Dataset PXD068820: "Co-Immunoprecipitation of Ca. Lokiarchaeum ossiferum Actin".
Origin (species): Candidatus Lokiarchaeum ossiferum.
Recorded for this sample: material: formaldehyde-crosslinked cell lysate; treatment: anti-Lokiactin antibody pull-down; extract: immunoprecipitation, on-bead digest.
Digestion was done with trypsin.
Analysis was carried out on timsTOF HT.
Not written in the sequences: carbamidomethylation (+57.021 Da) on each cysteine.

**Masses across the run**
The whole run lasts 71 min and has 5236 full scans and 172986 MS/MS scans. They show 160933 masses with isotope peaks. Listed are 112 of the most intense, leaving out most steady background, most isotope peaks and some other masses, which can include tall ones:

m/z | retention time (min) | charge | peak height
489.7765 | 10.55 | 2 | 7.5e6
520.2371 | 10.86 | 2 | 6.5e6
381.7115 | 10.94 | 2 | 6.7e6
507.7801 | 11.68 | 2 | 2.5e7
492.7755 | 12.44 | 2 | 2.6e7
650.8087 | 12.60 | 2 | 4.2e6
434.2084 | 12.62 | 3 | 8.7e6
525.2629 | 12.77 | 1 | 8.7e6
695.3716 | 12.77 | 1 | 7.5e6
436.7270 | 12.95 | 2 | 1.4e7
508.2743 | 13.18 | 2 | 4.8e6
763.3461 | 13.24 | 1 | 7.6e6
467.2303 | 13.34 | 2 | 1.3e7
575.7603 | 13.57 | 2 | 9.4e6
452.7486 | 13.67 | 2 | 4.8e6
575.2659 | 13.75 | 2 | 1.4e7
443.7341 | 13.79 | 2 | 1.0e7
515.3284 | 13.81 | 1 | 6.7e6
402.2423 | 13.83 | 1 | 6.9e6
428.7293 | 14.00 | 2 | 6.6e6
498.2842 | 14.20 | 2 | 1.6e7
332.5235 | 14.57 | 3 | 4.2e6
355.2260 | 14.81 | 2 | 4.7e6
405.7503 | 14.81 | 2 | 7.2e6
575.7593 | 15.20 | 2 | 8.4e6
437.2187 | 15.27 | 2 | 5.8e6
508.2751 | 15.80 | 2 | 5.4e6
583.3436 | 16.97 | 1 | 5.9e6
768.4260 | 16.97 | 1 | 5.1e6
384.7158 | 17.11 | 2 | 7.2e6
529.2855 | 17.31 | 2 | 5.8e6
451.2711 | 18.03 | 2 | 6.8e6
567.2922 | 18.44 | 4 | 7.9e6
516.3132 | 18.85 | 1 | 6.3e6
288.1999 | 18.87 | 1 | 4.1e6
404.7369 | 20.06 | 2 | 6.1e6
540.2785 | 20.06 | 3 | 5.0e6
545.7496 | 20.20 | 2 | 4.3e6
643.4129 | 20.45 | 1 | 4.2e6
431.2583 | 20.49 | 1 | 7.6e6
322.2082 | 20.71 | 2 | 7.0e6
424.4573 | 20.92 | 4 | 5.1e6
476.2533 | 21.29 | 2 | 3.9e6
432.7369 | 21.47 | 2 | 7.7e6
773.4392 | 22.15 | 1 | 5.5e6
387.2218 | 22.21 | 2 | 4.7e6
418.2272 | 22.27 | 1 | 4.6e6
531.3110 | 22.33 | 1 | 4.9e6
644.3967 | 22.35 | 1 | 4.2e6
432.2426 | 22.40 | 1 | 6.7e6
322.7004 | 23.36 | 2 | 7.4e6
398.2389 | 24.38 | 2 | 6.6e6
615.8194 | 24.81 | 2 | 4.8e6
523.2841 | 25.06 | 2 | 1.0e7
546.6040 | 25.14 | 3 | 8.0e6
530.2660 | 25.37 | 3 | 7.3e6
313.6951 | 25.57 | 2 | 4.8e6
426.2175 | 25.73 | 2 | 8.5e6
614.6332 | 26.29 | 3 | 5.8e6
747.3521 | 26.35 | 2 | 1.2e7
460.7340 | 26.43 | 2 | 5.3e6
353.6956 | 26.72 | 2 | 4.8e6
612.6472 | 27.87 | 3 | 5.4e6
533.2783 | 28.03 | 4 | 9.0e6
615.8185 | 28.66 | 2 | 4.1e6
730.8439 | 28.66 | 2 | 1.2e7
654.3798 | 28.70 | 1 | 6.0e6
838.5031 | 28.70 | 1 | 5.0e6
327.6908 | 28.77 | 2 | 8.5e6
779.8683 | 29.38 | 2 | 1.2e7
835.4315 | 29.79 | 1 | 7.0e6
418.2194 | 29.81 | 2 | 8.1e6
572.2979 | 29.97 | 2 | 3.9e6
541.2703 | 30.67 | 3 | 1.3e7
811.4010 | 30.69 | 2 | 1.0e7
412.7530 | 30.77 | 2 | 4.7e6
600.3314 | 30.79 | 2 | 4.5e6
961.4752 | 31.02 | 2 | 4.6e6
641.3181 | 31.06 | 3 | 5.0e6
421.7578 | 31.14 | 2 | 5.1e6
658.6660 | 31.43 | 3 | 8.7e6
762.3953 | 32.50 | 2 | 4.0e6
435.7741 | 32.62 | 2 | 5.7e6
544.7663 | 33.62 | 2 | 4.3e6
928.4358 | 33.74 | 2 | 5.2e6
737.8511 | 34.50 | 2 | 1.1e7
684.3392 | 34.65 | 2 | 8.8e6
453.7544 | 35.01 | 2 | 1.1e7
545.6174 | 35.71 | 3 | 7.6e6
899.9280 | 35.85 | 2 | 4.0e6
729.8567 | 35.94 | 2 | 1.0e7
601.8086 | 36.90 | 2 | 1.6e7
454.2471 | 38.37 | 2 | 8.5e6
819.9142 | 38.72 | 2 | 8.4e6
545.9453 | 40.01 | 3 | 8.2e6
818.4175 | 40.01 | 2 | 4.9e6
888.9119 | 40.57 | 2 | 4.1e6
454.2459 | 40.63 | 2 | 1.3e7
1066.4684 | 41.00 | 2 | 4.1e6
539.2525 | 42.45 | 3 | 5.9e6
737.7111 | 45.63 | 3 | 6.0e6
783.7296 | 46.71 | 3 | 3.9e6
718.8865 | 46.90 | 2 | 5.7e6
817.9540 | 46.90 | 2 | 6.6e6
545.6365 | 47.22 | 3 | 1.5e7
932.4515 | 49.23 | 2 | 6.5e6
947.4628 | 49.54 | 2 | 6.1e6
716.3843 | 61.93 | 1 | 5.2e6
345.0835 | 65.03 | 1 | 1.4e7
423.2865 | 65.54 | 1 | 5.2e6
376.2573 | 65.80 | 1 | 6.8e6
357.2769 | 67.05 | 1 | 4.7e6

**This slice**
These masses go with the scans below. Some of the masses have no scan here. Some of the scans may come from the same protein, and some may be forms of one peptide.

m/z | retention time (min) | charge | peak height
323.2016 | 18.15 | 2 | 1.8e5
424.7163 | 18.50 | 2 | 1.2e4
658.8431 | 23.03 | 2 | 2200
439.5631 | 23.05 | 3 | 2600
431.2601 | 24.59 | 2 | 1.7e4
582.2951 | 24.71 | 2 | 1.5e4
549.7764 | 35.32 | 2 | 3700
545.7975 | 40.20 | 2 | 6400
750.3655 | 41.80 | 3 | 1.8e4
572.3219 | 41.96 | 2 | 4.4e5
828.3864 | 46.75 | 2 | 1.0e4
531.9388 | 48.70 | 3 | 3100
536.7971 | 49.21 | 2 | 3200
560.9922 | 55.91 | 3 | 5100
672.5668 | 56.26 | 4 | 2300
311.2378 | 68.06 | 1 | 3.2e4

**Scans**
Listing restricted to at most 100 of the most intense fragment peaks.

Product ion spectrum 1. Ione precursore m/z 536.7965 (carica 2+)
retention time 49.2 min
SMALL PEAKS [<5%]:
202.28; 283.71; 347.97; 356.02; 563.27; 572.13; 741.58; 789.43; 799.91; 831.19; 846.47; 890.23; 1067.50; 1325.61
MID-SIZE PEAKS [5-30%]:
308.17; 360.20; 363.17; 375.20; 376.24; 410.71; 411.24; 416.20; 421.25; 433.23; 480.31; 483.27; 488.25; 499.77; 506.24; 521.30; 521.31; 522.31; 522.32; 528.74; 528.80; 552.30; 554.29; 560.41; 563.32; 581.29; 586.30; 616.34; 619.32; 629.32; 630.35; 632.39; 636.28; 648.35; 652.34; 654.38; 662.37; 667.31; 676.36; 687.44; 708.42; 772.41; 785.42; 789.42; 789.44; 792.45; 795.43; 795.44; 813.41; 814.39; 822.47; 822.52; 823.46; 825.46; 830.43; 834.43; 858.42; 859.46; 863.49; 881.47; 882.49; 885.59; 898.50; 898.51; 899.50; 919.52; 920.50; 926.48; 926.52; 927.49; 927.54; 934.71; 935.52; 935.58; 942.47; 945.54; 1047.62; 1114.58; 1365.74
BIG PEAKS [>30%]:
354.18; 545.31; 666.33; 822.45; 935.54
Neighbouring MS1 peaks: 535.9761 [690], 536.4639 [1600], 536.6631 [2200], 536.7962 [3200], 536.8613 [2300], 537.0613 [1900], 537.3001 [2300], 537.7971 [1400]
Call: HLGLMNFLK [0.99]
Source protein: Uncharacterized protein (NEF87_004256, A0ABY6HZF6)
Peak annotations: b3 = 308.17, NFL internal = 375.20, b4 = 421.25, LMNF internal = 506.24, y4 = 521.30, b5 = 552.30, y5 = 652.34, b6 = 666.33, b7 = 813.41, y7 = 822.45, b8 = 926.48, y8 = 935.54

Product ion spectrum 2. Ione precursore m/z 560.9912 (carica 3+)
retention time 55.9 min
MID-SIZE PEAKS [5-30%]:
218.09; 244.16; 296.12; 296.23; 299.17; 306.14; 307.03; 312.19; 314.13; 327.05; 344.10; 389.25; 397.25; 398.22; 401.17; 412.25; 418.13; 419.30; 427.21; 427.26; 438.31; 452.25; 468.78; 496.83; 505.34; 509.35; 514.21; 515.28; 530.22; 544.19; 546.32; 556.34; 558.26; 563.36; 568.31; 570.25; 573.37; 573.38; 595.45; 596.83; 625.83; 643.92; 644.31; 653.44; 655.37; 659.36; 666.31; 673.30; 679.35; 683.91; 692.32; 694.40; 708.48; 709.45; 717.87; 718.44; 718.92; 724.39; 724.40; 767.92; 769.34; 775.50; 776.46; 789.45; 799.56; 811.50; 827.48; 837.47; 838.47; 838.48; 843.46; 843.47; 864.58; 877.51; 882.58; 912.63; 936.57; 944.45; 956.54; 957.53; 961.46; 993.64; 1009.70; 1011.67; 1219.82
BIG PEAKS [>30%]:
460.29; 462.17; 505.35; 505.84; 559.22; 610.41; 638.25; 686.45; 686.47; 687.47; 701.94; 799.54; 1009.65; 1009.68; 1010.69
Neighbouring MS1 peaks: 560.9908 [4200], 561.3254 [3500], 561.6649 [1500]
Call: NMDTPIPIILLANKK [0.99]
Source protein: GTP-binding protein (NEF87_004402, A0ABY6HZ16)
Peak annotations: a2 = 218.09, LAN internal = 299.17, TPI internal = 312.19, y3 = 389.25, y4 = 460.29, b4 = 462.17, y9-NH3^2+ = 496.83, y9^2+ = 505.34, y5-NH3 = 556.34, b5 = 559.22, y5 = 573.37, y11^2+ = 610.41, y6 = 686.45, y13-H2O^2+ = 709.45, y13^2+ = 718.44, b14^2+ = 767.92, b7 = 769.34, y7 = 799.54, y8 = 912.63, y9 = 1009.68, y9 13C = 1010.69, y11 = 1219.82

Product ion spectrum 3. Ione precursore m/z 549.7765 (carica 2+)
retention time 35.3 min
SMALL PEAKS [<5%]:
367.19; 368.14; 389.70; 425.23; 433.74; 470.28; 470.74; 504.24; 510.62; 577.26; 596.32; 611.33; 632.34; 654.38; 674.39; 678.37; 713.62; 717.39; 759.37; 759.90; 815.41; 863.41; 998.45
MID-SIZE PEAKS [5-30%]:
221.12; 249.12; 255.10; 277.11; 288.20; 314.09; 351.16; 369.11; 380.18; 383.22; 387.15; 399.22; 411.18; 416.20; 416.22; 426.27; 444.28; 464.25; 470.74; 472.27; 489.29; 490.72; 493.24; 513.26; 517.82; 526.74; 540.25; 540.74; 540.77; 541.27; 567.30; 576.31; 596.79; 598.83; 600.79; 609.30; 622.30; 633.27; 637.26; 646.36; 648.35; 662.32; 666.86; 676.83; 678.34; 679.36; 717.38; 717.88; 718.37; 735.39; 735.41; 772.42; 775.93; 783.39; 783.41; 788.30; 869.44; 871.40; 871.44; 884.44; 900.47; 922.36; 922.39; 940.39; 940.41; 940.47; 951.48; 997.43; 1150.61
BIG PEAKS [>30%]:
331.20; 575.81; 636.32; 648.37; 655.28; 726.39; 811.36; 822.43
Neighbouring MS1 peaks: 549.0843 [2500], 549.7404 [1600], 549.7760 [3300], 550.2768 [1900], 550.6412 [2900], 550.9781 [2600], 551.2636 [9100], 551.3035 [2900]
Call: FESSGFIPSK [0.99]
Source protein: Uncharacterized protein (NEF87_004597, A0ABY6HZK1)
Peak annotations: a2 = 249.12, b2 = 277.11, y3 = 331.20, y4-H2O = 426.27, y4 = 444.28, p-H2O^2+ = 540.77, p-NH3^2+ = 541.27, b6-H2O = 637.26, y6 = 648.37, b6 = 655.28, y7-H2O = 717.39, y7-NH3 = 718.37, y7 = 735.41, y8 = 822.43, y9 = 951.48

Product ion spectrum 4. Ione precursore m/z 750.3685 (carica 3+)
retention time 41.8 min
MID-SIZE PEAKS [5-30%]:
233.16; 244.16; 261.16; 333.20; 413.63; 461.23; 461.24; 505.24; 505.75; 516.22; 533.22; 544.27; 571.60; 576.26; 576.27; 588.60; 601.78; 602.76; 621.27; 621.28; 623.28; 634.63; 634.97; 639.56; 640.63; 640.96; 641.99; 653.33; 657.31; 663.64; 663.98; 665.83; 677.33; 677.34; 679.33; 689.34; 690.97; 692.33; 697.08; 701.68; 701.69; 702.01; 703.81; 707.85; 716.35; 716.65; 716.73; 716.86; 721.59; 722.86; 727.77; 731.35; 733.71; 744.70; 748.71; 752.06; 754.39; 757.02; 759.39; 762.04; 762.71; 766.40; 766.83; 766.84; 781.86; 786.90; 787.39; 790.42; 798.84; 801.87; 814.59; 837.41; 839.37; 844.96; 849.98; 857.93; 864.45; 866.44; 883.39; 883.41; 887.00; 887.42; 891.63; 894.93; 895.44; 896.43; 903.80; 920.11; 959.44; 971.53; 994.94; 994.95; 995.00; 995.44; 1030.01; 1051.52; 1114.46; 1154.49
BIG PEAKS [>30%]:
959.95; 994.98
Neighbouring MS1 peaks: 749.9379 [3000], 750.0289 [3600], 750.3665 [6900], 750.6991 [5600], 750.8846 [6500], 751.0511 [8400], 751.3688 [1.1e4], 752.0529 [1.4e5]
Call: FIAEDLEQNRNEIAAVCEK [0.99]
Source protein: Phosphoglycerate kinase (NEF87_004365, A0ABY6HXD5)
Peak annotations: a2 = 233.16, b2 = 261.16, b4 = 461.24, b5 = 576.27, b11-NH3^2+ = 657.31, b11^2+ = 665.83, y6 = 677.33, b6 = 689.34, y12-NH3^2+ = 707.85, y12^2+ = 716.35, y12^2+ 13C = 716.86, p-NH3^3+ = 744.70, b13^2+ = 786.90, y7 = 790.42, y14^2+ = 837.41, b15^2+ = 857.93, y15^2+ = 894.93, y16^2+ = 959.44, y17^2+ = 994.98, y18^2+ = 1051.52

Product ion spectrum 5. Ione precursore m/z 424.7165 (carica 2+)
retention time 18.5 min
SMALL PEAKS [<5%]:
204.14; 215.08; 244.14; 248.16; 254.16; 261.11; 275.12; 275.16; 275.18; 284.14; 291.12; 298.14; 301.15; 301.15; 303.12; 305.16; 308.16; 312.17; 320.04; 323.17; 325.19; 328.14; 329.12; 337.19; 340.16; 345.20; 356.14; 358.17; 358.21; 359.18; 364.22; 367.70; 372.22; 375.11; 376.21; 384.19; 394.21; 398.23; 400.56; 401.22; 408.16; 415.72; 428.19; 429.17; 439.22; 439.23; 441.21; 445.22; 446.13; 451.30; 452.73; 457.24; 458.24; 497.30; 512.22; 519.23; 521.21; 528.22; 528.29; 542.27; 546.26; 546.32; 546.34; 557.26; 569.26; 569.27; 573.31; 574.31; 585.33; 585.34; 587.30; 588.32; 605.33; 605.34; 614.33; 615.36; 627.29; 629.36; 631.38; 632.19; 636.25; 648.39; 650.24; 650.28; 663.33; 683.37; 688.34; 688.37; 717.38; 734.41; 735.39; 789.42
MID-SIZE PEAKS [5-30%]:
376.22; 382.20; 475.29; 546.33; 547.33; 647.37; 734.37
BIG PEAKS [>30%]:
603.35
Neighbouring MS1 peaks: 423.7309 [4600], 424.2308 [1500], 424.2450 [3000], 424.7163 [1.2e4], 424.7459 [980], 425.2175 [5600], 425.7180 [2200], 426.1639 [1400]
Call: GGMGAVTAGK [0.99]
Source protein: pyruvate synthase (NEF87_002291, A0ABY6HTW7)
Peak annotations: y2 = 204.14, y3 = 275.18, b4 = 303.12, b5-H2O = 356.14, y4-H2O = 358.21, y8-NH3^2+ = 359.18, y8^2+ = 367.70, y4 = 376.22, y5 = 475.29, y6 = 546.33, y7-H2O = 585.33, y7 = 603.35, b8-H2O = 627.29, y8 = 734.37

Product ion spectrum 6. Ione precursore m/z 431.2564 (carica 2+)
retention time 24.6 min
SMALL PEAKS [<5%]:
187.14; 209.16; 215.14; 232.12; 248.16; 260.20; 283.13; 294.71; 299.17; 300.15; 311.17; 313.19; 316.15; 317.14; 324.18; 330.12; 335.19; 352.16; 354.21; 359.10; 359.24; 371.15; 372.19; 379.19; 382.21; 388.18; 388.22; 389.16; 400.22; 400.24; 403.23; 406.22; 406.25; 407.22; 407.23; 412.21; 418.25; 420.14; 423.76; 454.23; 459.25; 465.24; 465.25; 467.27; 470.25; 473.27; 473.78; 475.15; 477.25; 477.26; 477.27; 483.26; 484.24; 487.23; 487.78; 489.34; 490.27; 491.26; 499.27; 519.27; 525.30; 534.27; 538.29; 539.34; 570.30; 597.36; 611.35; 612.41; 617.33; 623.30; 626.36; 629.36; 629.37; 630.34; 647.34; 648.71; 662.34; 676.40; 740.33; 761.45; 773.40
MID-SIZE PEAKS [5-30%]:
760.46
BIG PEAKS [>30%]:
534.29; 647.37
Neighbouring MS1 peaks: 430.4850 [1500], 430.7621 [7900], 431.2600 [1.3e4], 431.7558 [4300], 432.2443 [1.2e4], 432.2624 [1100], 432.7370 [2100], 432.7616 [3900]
Call: TLIQSAKT [0.98]
Source protein: Phosphoglycerate kinase (NEF87_004365, A0ABY6HXD5)
Peak annotations: b2 = 215.14, y2 = 248.16, y6^2+ = 324.18, y4-H2O = 388.22, y4 = 406.22, b5-H2O = 525.30, y5 = 534.29, y6-H2O = 629.36, y6-NH3 = 630.34, y6 = 647.37, y7 = 760.46

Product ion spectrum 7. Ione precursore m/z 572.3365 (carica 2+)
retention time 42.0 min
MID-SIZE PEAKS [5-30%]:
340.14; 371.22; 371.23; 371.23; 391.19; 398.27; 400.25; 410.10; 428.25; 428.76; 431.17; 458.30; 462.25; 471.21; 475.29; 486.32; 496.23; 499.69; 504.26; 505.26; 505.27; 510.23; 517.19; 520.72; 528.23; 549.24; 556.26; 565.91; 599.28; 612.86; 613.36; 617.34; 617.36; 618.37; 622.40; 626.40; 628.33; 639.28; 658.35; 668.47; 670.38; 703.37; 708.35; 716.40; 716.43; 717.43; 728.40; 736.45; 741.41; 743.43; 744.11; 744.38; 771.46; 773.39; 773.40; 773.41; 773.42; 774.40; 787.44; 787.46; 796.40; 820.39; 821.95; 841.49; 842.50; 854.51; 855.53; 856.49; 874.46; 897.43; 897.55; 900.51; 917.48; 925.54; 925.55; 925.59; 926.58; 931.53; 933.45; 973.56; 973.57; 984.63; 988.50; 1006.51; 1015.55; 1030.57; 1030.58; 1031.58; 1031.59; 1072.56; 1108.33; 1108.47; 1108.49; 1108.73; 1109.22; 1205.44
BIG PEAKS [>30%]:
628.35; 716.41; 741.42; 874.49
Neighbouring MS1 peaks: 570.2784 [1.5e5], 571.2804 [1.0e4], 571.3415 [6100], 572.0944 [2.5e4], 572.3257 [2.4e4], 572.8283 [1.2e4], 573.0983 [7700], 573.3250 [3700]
Call: LGVSAVIIEDK [0.99]
Source protein: phosphoenolpyruvate mutase (NEF87_004219, A0ABY6HWM8)
Peak annotations: y3 = 391.19, b5 = 428.25, y4 = 504.26, y5 = 617.36, b7-H2O = 622.40, y6 = 716.41, y7 = 787.46, y8-H2O = 856.49, y8 = 874.49, y9 = 973.56, y10 = 1030.58
Another precursor seems to contribute: RLTAADIIAAE [z=2] - b6 = 628.35, b7 = 741.42, y8 = 773.40, b8 = 854.51, y9 = 874.46, b9 = 925.55

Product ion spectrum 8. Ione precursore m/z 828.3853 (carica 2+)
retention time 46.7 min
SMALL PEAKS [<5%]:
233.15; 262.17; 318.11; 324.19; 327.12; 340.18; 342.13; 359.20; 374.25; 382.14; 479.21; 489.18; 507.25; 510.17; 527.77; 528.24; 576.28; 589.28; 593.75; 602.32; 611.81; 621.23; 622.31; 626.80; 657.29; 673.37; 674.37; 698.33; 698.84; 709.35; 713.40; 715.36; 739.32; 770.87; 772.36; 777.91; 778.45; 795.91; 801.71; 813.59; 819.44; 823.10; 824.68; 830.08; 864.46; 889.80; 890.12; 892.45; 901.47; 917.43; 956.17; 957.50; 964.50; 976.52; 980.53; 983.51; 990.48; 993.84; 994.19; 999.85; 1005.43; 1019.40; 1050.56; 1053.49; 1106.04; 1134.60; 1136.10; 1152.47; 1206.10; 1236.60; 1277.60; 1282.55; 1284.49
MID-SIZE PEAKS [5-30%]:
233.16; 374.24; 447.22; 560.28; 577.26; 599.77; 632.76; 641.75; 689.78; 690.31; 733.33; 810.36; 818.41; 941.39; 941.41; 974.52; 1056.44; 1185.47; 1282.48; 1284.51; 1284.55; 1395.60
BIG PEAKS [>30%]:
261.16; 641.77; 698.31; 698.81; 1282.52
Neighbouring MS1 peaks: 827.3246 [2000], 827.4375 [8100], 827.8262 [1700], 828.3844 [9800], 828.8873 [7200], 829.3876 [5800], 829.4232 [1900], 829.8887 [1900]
Call: IFLPEDMAYEENGK [0.99]
Source protein: Phosphoglycerate kinase (NEF87_004365, A0ABY6HXD5)
Peak annotations: b2 = 261.16, DMA internal = 318.11, PED internal = 342.13, b3 = 374.24, y4 = 447.22, y11-H2O^2+ = 632.76, y11^2+ = 641.77, y12^2+ = 698.31, y12^2+ 13C = 698.81, b6 = 715.36, y6 = 739.32, y7 = 810.36, b8 = 917.43, y8 = 941.41, y9 = 1056.44, y10 = 1185.47, y11 = 1282.52, y12 = 1395.60

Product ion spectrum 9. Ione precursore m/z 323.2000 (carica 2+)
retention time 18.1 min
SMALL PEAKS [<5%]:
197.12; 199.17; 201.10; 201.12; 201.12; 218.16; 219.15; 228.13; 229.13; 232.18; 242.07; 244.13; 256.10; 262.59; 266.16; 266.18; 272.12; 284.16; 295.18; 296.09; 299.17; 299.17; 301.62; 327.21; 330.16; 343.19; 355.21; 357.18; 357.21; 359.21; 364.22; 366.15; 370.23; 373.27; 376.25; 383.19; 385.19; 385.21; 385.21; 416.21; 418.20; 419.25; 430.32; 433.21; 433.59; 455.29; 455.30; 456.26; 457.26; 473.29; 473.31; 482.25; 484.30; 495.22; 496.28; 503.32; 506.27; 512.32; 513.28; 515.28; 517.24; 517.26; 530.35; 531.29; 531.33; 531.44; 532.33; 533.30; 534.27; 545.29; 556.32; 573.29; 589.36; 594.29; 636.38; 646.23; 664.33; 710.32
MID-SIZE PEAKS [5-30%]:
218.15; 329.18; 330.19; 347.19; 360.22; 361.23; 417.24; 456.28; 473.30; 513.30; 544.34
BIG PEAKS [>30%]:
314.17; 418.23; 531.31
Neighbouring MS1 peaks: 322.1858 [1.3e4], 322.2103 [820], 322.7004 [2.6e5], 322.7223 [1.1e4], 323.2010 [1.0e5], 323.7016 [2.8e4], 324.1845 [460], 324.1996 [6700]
Call: not identified

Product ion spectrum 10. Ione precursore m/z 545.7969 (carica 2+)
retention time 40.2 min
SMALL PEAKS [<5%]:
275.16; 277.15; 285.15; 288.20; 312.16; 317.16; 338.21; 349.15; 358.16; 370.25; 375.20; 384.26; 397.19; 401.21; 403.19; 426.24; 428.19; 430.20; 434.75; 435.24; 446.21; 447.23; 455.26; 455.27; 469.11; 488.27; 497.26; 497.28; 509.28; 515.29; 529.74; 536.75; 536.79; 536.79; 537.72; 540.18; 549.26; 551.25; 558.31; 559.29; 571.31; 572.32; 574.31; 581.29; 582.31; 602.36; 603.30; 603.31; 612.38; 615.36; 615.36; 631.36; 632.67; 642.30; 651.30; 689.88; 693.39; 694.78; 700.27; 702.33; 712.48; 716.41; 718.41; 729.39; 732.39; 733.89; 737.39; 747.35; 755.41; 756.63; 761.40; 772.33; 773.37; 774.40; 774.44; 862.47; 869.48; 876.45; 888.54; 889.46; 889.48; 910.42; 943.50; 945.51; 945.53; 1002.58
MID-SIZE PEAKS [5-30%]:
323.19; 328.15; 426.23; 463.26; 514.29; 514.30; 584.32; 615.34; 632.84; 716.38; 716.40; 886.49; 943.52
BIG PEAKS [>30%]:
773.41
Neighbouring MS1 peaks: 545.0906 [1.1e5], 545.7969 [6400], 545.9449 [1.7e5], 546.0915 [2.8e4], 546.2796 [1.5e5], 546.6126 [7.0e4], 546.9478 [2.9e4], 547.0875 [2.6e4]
Call: FGIGTTPELR [0.99]
Source protein: phosphoenolpyruvate mutase (NEF87_004219, A0ABY6HWM8)
Peak annotations: y2 = 288.20, b4 = 375.20, y8-H2O^2+ = 434.75, y8-NH3^2+ = 435.24, y9-H2O^2+ = 463.26, y4-NH3 = 497.28, y4 = 514.30, p-H2O^2+ = 536.79, b6-H2O = 559.29, y5 = 615.34, y6 = 716.40, y7-H2O = 755.41, y7 = 773.41, y8-NH3 = 869.48, y8 = 886.49, y9 = 943.52

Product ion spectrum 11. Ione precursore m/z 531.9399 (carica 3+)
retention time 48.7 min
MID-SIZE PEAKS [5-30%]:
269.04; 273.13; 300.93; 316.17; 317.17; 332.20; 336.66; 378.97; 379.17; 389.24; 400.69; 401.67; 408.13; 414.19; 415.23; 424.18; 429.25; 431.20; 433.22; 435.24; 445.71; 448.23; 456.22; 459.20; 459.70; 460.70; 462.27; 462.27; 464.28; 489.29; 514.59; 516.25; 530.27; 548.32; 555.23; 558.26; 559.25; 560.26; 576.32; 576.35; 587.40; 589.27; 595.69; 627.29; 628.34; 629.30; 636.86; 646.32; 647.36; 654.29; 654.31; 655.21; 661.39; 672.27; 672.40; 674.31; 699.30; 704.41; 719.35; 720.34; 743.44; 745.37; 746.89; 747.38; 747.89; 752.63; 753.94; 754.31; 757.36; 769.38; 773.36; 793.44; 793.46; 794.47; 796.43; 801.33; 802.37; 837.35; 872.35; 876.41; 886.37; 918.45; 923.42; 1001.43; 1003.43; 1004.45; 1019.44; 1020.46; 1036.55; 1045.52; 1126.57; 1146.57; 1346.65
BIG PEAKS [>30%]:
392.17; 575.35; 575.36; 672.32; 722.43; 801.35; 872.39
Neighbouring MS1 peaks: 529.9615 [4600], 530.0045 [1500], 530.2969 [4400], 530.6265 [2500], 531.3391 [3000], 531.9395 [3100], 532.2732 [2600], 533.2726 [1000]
Call: TGYHVNEAFIAMIK [0.99]
Source protein: GTP-binding protein (NEF87_004402, A0ABY6HZ16)
Peak annotations: IAM internal = 316.17, AFI internal = 332.20, b6^2+ = 336.66, b7-H2O^2+ = 392.17, IAMI internal = 429.25, b4 = 459.20, y4 = 462.27, a5 = 530.27, b5 = 558.26, y5 = 575.36, y11-NH3^2+ = 628.34, b6-H2O = 654.31, b6 = 672.32, y6 = 722.43, y13^2+ = 746.89, a7 = 773.36, y7 = 793.46, b7 = 801.35, b8 = 872.39, b9-H2O = 1001.43, b9 = 1019.44, y9 = 1036.55

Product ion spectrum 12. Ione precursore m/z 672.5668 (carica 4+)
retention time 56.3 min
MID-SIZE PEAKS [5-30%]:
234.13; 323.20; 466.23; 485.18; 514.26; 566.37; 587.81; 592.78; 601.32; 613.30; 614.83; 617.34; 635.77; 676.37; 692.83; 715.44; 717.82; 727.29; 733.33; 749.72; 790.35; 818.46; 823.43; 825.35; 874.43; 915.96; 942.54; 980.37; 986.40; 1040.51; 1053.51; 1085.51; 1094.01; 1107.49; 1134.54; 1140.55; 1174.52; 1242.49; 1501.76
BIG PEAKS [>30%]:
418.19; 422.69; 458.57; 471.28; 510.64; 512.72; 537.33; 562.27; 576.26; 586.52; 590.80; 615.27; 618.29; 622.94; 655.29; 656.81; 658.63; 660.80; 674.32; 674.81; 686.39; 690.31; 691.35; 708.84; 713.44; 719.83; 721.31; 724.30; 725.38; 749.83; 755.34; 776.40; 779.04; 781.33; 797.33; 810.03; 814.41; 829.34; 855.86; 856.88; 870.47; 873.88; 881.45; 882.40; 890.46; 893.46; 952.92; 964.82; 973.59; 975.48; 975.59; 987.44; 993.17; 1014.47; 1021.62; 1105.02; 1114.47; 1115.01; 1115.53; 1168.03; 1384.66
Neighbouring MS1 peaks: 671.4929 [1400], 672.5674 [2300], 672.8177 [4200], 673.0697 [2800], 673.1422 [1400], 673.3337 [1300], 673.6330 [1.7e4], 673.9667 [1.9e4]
Call: SIPYPDNHFDVVYSYNTIFHMK [0.90]
Source protein: Ubiquinone biosynthesis O-methyltransferase, mitochondrial (NEF87_001614, A0ABY6HS85)
Peak annotations: y4 = 562.27, b12^2+ = 692.83, y6 = 776.40, y7 = 890.46, y8 = 1053.51, y18-H2O^2+ = 1105.02, y9 = 1140.55, b12 = 1384.66, y12 = 1501.76

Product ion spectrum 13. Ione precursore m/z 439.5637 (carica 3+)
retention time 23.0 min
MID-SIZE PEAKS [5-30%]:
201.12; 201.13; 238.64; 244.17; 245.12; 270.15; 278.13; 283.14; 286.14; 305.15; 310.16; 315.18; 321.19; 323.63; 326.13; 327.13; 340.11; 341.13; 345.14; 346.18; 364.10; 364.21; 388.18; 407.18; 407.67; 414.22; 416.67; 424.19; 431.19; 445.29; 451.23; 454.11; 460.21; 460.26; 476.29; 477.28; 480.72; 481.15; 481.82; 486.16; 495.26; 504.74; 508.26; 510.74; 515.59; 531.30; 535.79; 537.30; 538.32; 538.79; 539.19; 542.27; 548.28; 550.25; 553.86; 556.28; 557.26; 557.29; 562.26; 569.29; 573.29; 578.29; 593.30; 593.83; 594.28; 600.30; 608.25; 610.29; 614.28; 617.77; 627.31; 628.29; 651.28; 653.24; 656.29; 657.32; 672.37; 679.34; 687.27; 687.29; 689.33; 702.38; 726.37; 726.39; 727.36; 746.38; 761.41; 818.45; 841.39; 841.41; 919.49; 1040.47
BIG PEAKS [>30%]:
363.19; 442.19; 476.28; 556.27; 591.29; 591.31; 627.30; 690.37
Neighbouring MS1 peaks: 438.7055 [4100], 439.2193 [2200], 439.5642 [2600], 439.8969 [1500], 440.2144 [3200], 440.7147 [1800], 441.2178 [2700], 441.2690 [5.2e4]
Call: GKPDTGAVDITSR [0.99]
Source protein: phosphoenolpyruvate mutase (NEF87_004219, A0ABY6HWM8)
Peak annotations: y4^2+ = 238.64, y2-NH3 = 245.12, AVD internal = 286.14, b7-H2O^2+ = 305.15, DTGA internal = 345.14, y3 = 363.19, PDTGA internal = 442.19, y4 = 476.28, b6 = 556.27, y11-H2O^2+ = 557.29, y5-H2O = 573.29, y5 = 591.31, b7-NH3 = 610.29, b7 = 627.31, y6-H2O = 672.37, y6 = 690.37, b8 = 726.37, y7 = 761.41, y8 = 818.45, b9 = 841.41, y9 = 919.49

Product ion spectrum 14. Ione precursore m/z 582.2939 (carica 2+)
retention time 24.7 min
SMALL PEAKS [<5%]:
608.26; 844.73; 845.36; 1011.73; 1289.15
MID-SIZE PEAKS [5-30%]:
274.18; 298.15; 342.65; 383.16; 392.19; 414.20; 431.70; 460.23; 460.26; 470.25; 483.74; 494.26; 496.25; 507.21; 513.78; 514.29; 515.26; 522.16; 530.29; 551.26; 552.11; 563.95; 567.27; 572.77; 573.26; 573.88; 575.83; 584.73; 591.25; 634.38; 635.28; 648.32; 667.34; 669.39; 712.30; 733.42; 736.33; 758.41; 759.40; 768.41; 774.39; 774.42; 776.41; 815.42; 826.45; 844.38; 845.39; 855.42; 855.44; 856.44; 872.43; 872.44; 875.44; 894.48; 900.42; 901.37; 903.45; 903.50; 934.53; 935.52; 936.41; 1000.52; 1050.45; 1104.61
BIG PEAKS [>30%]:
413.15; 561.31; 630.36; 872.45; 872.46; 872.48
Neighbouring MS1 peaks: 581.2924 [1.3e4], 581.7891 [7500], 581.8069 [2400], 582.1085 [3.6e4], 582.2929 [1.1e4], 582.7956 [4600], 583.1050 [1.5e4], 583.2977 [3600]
Call: YQNQGIADVR [0.99]
Source protein: Serine aminopeptidase S33 domain-containing protein (NEF87_003948, A0ABY6HVW9)
Peak annotations: y2 = 274.18, y4 = 460.26, b5 = 591.25, y6 = 630.36, y7 = 758.41, y8-NH3 = 855.44, y8 = 872.45, y9 = 1000.52

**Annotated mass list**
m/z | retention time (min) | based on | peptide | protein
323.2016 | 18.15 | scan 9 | not assigned | -
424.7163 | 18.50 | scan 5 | GGMGAVTAGK | pyruvate synthase (A0ABY6HTW7)
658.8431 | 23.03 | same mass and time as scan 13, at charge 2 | GKPDTGAVDITSR | phosphoenolpyruvate mutase (A0ABY6HWM8)
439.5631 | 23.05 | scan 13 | GKPDTGAVDITSR | phosphoenolpyruvate mutase (A0ABY6HWM8)
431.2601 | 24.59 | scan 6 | TLIQSAKT | Phosphoglycerate kinase (A0ABY6HXD5)
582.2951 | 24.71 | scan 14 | YQNQGIADVR | Serine aminopeptidase S33 domain-containing protein (A0ABY6HVW9)
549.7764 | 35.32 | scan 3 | FESSGFIPSK | Uncharacterized protein (A0ABY6HZK1)
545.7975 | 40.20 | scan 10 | FGIGTTPELR | phosphoenolpyruvate mutase (A0ABY6HWM8)
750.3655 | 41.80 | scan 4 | FIAEDLEQNRNEIAAVCEK | Phosphoglycerate kinase (A0ABY6HXD5)
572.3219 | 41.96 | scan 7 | LGVSAVIIEDK | phosphoenolpyruvate mutase (A0ABY6HWM8)
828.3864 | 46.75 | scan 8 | IFLPEDMAYEENGK | Phosphoglycerate kinase (A0ABY6HXD5)
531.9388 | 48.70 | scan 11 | TGYHVNEAFIAMIK | GTP-binding protein (A0ABY6HZ16)
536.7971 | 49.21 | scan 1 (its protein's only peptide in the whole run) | HLGLMNFLK | Uncharacterized protein (A0ABY6HZF6) (rests on one peptide)
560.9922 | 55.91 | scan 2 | NMDTPIPIILLANKK | GTP-binding protein (A0ABY6HZ16)
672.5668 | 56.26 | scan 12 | SIPYPDNHFDVVYSYNTIFHMK | Ubiquinone biosynthesis O-methyltransferase, mitochondrial (A0ABY6HS85)
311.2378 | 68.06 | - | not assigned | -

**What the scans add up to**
- Scans 2 and 11: 2 peptides of GTP-binding protein (NEF87_004402, A0ABY6HZ16). These scans cover residues 113-127 and 157-170 of its 183 residues.
- Scans 4, 6 and 8: 3 peptides of Phosphoglycerate kinase (NEF87_004365, A0ABY6HXD5). These scans cover residues 246-264, 269-282 and 311-318 of its 404 residues.
- Scans 7, 10 and 13: 3 peptides of phosphoenolpyruvate mutase (NEF87_004219, A0ABY6HWM8). These scans cover residues 135-144, 201-213 and 251-261 of its 433 residues.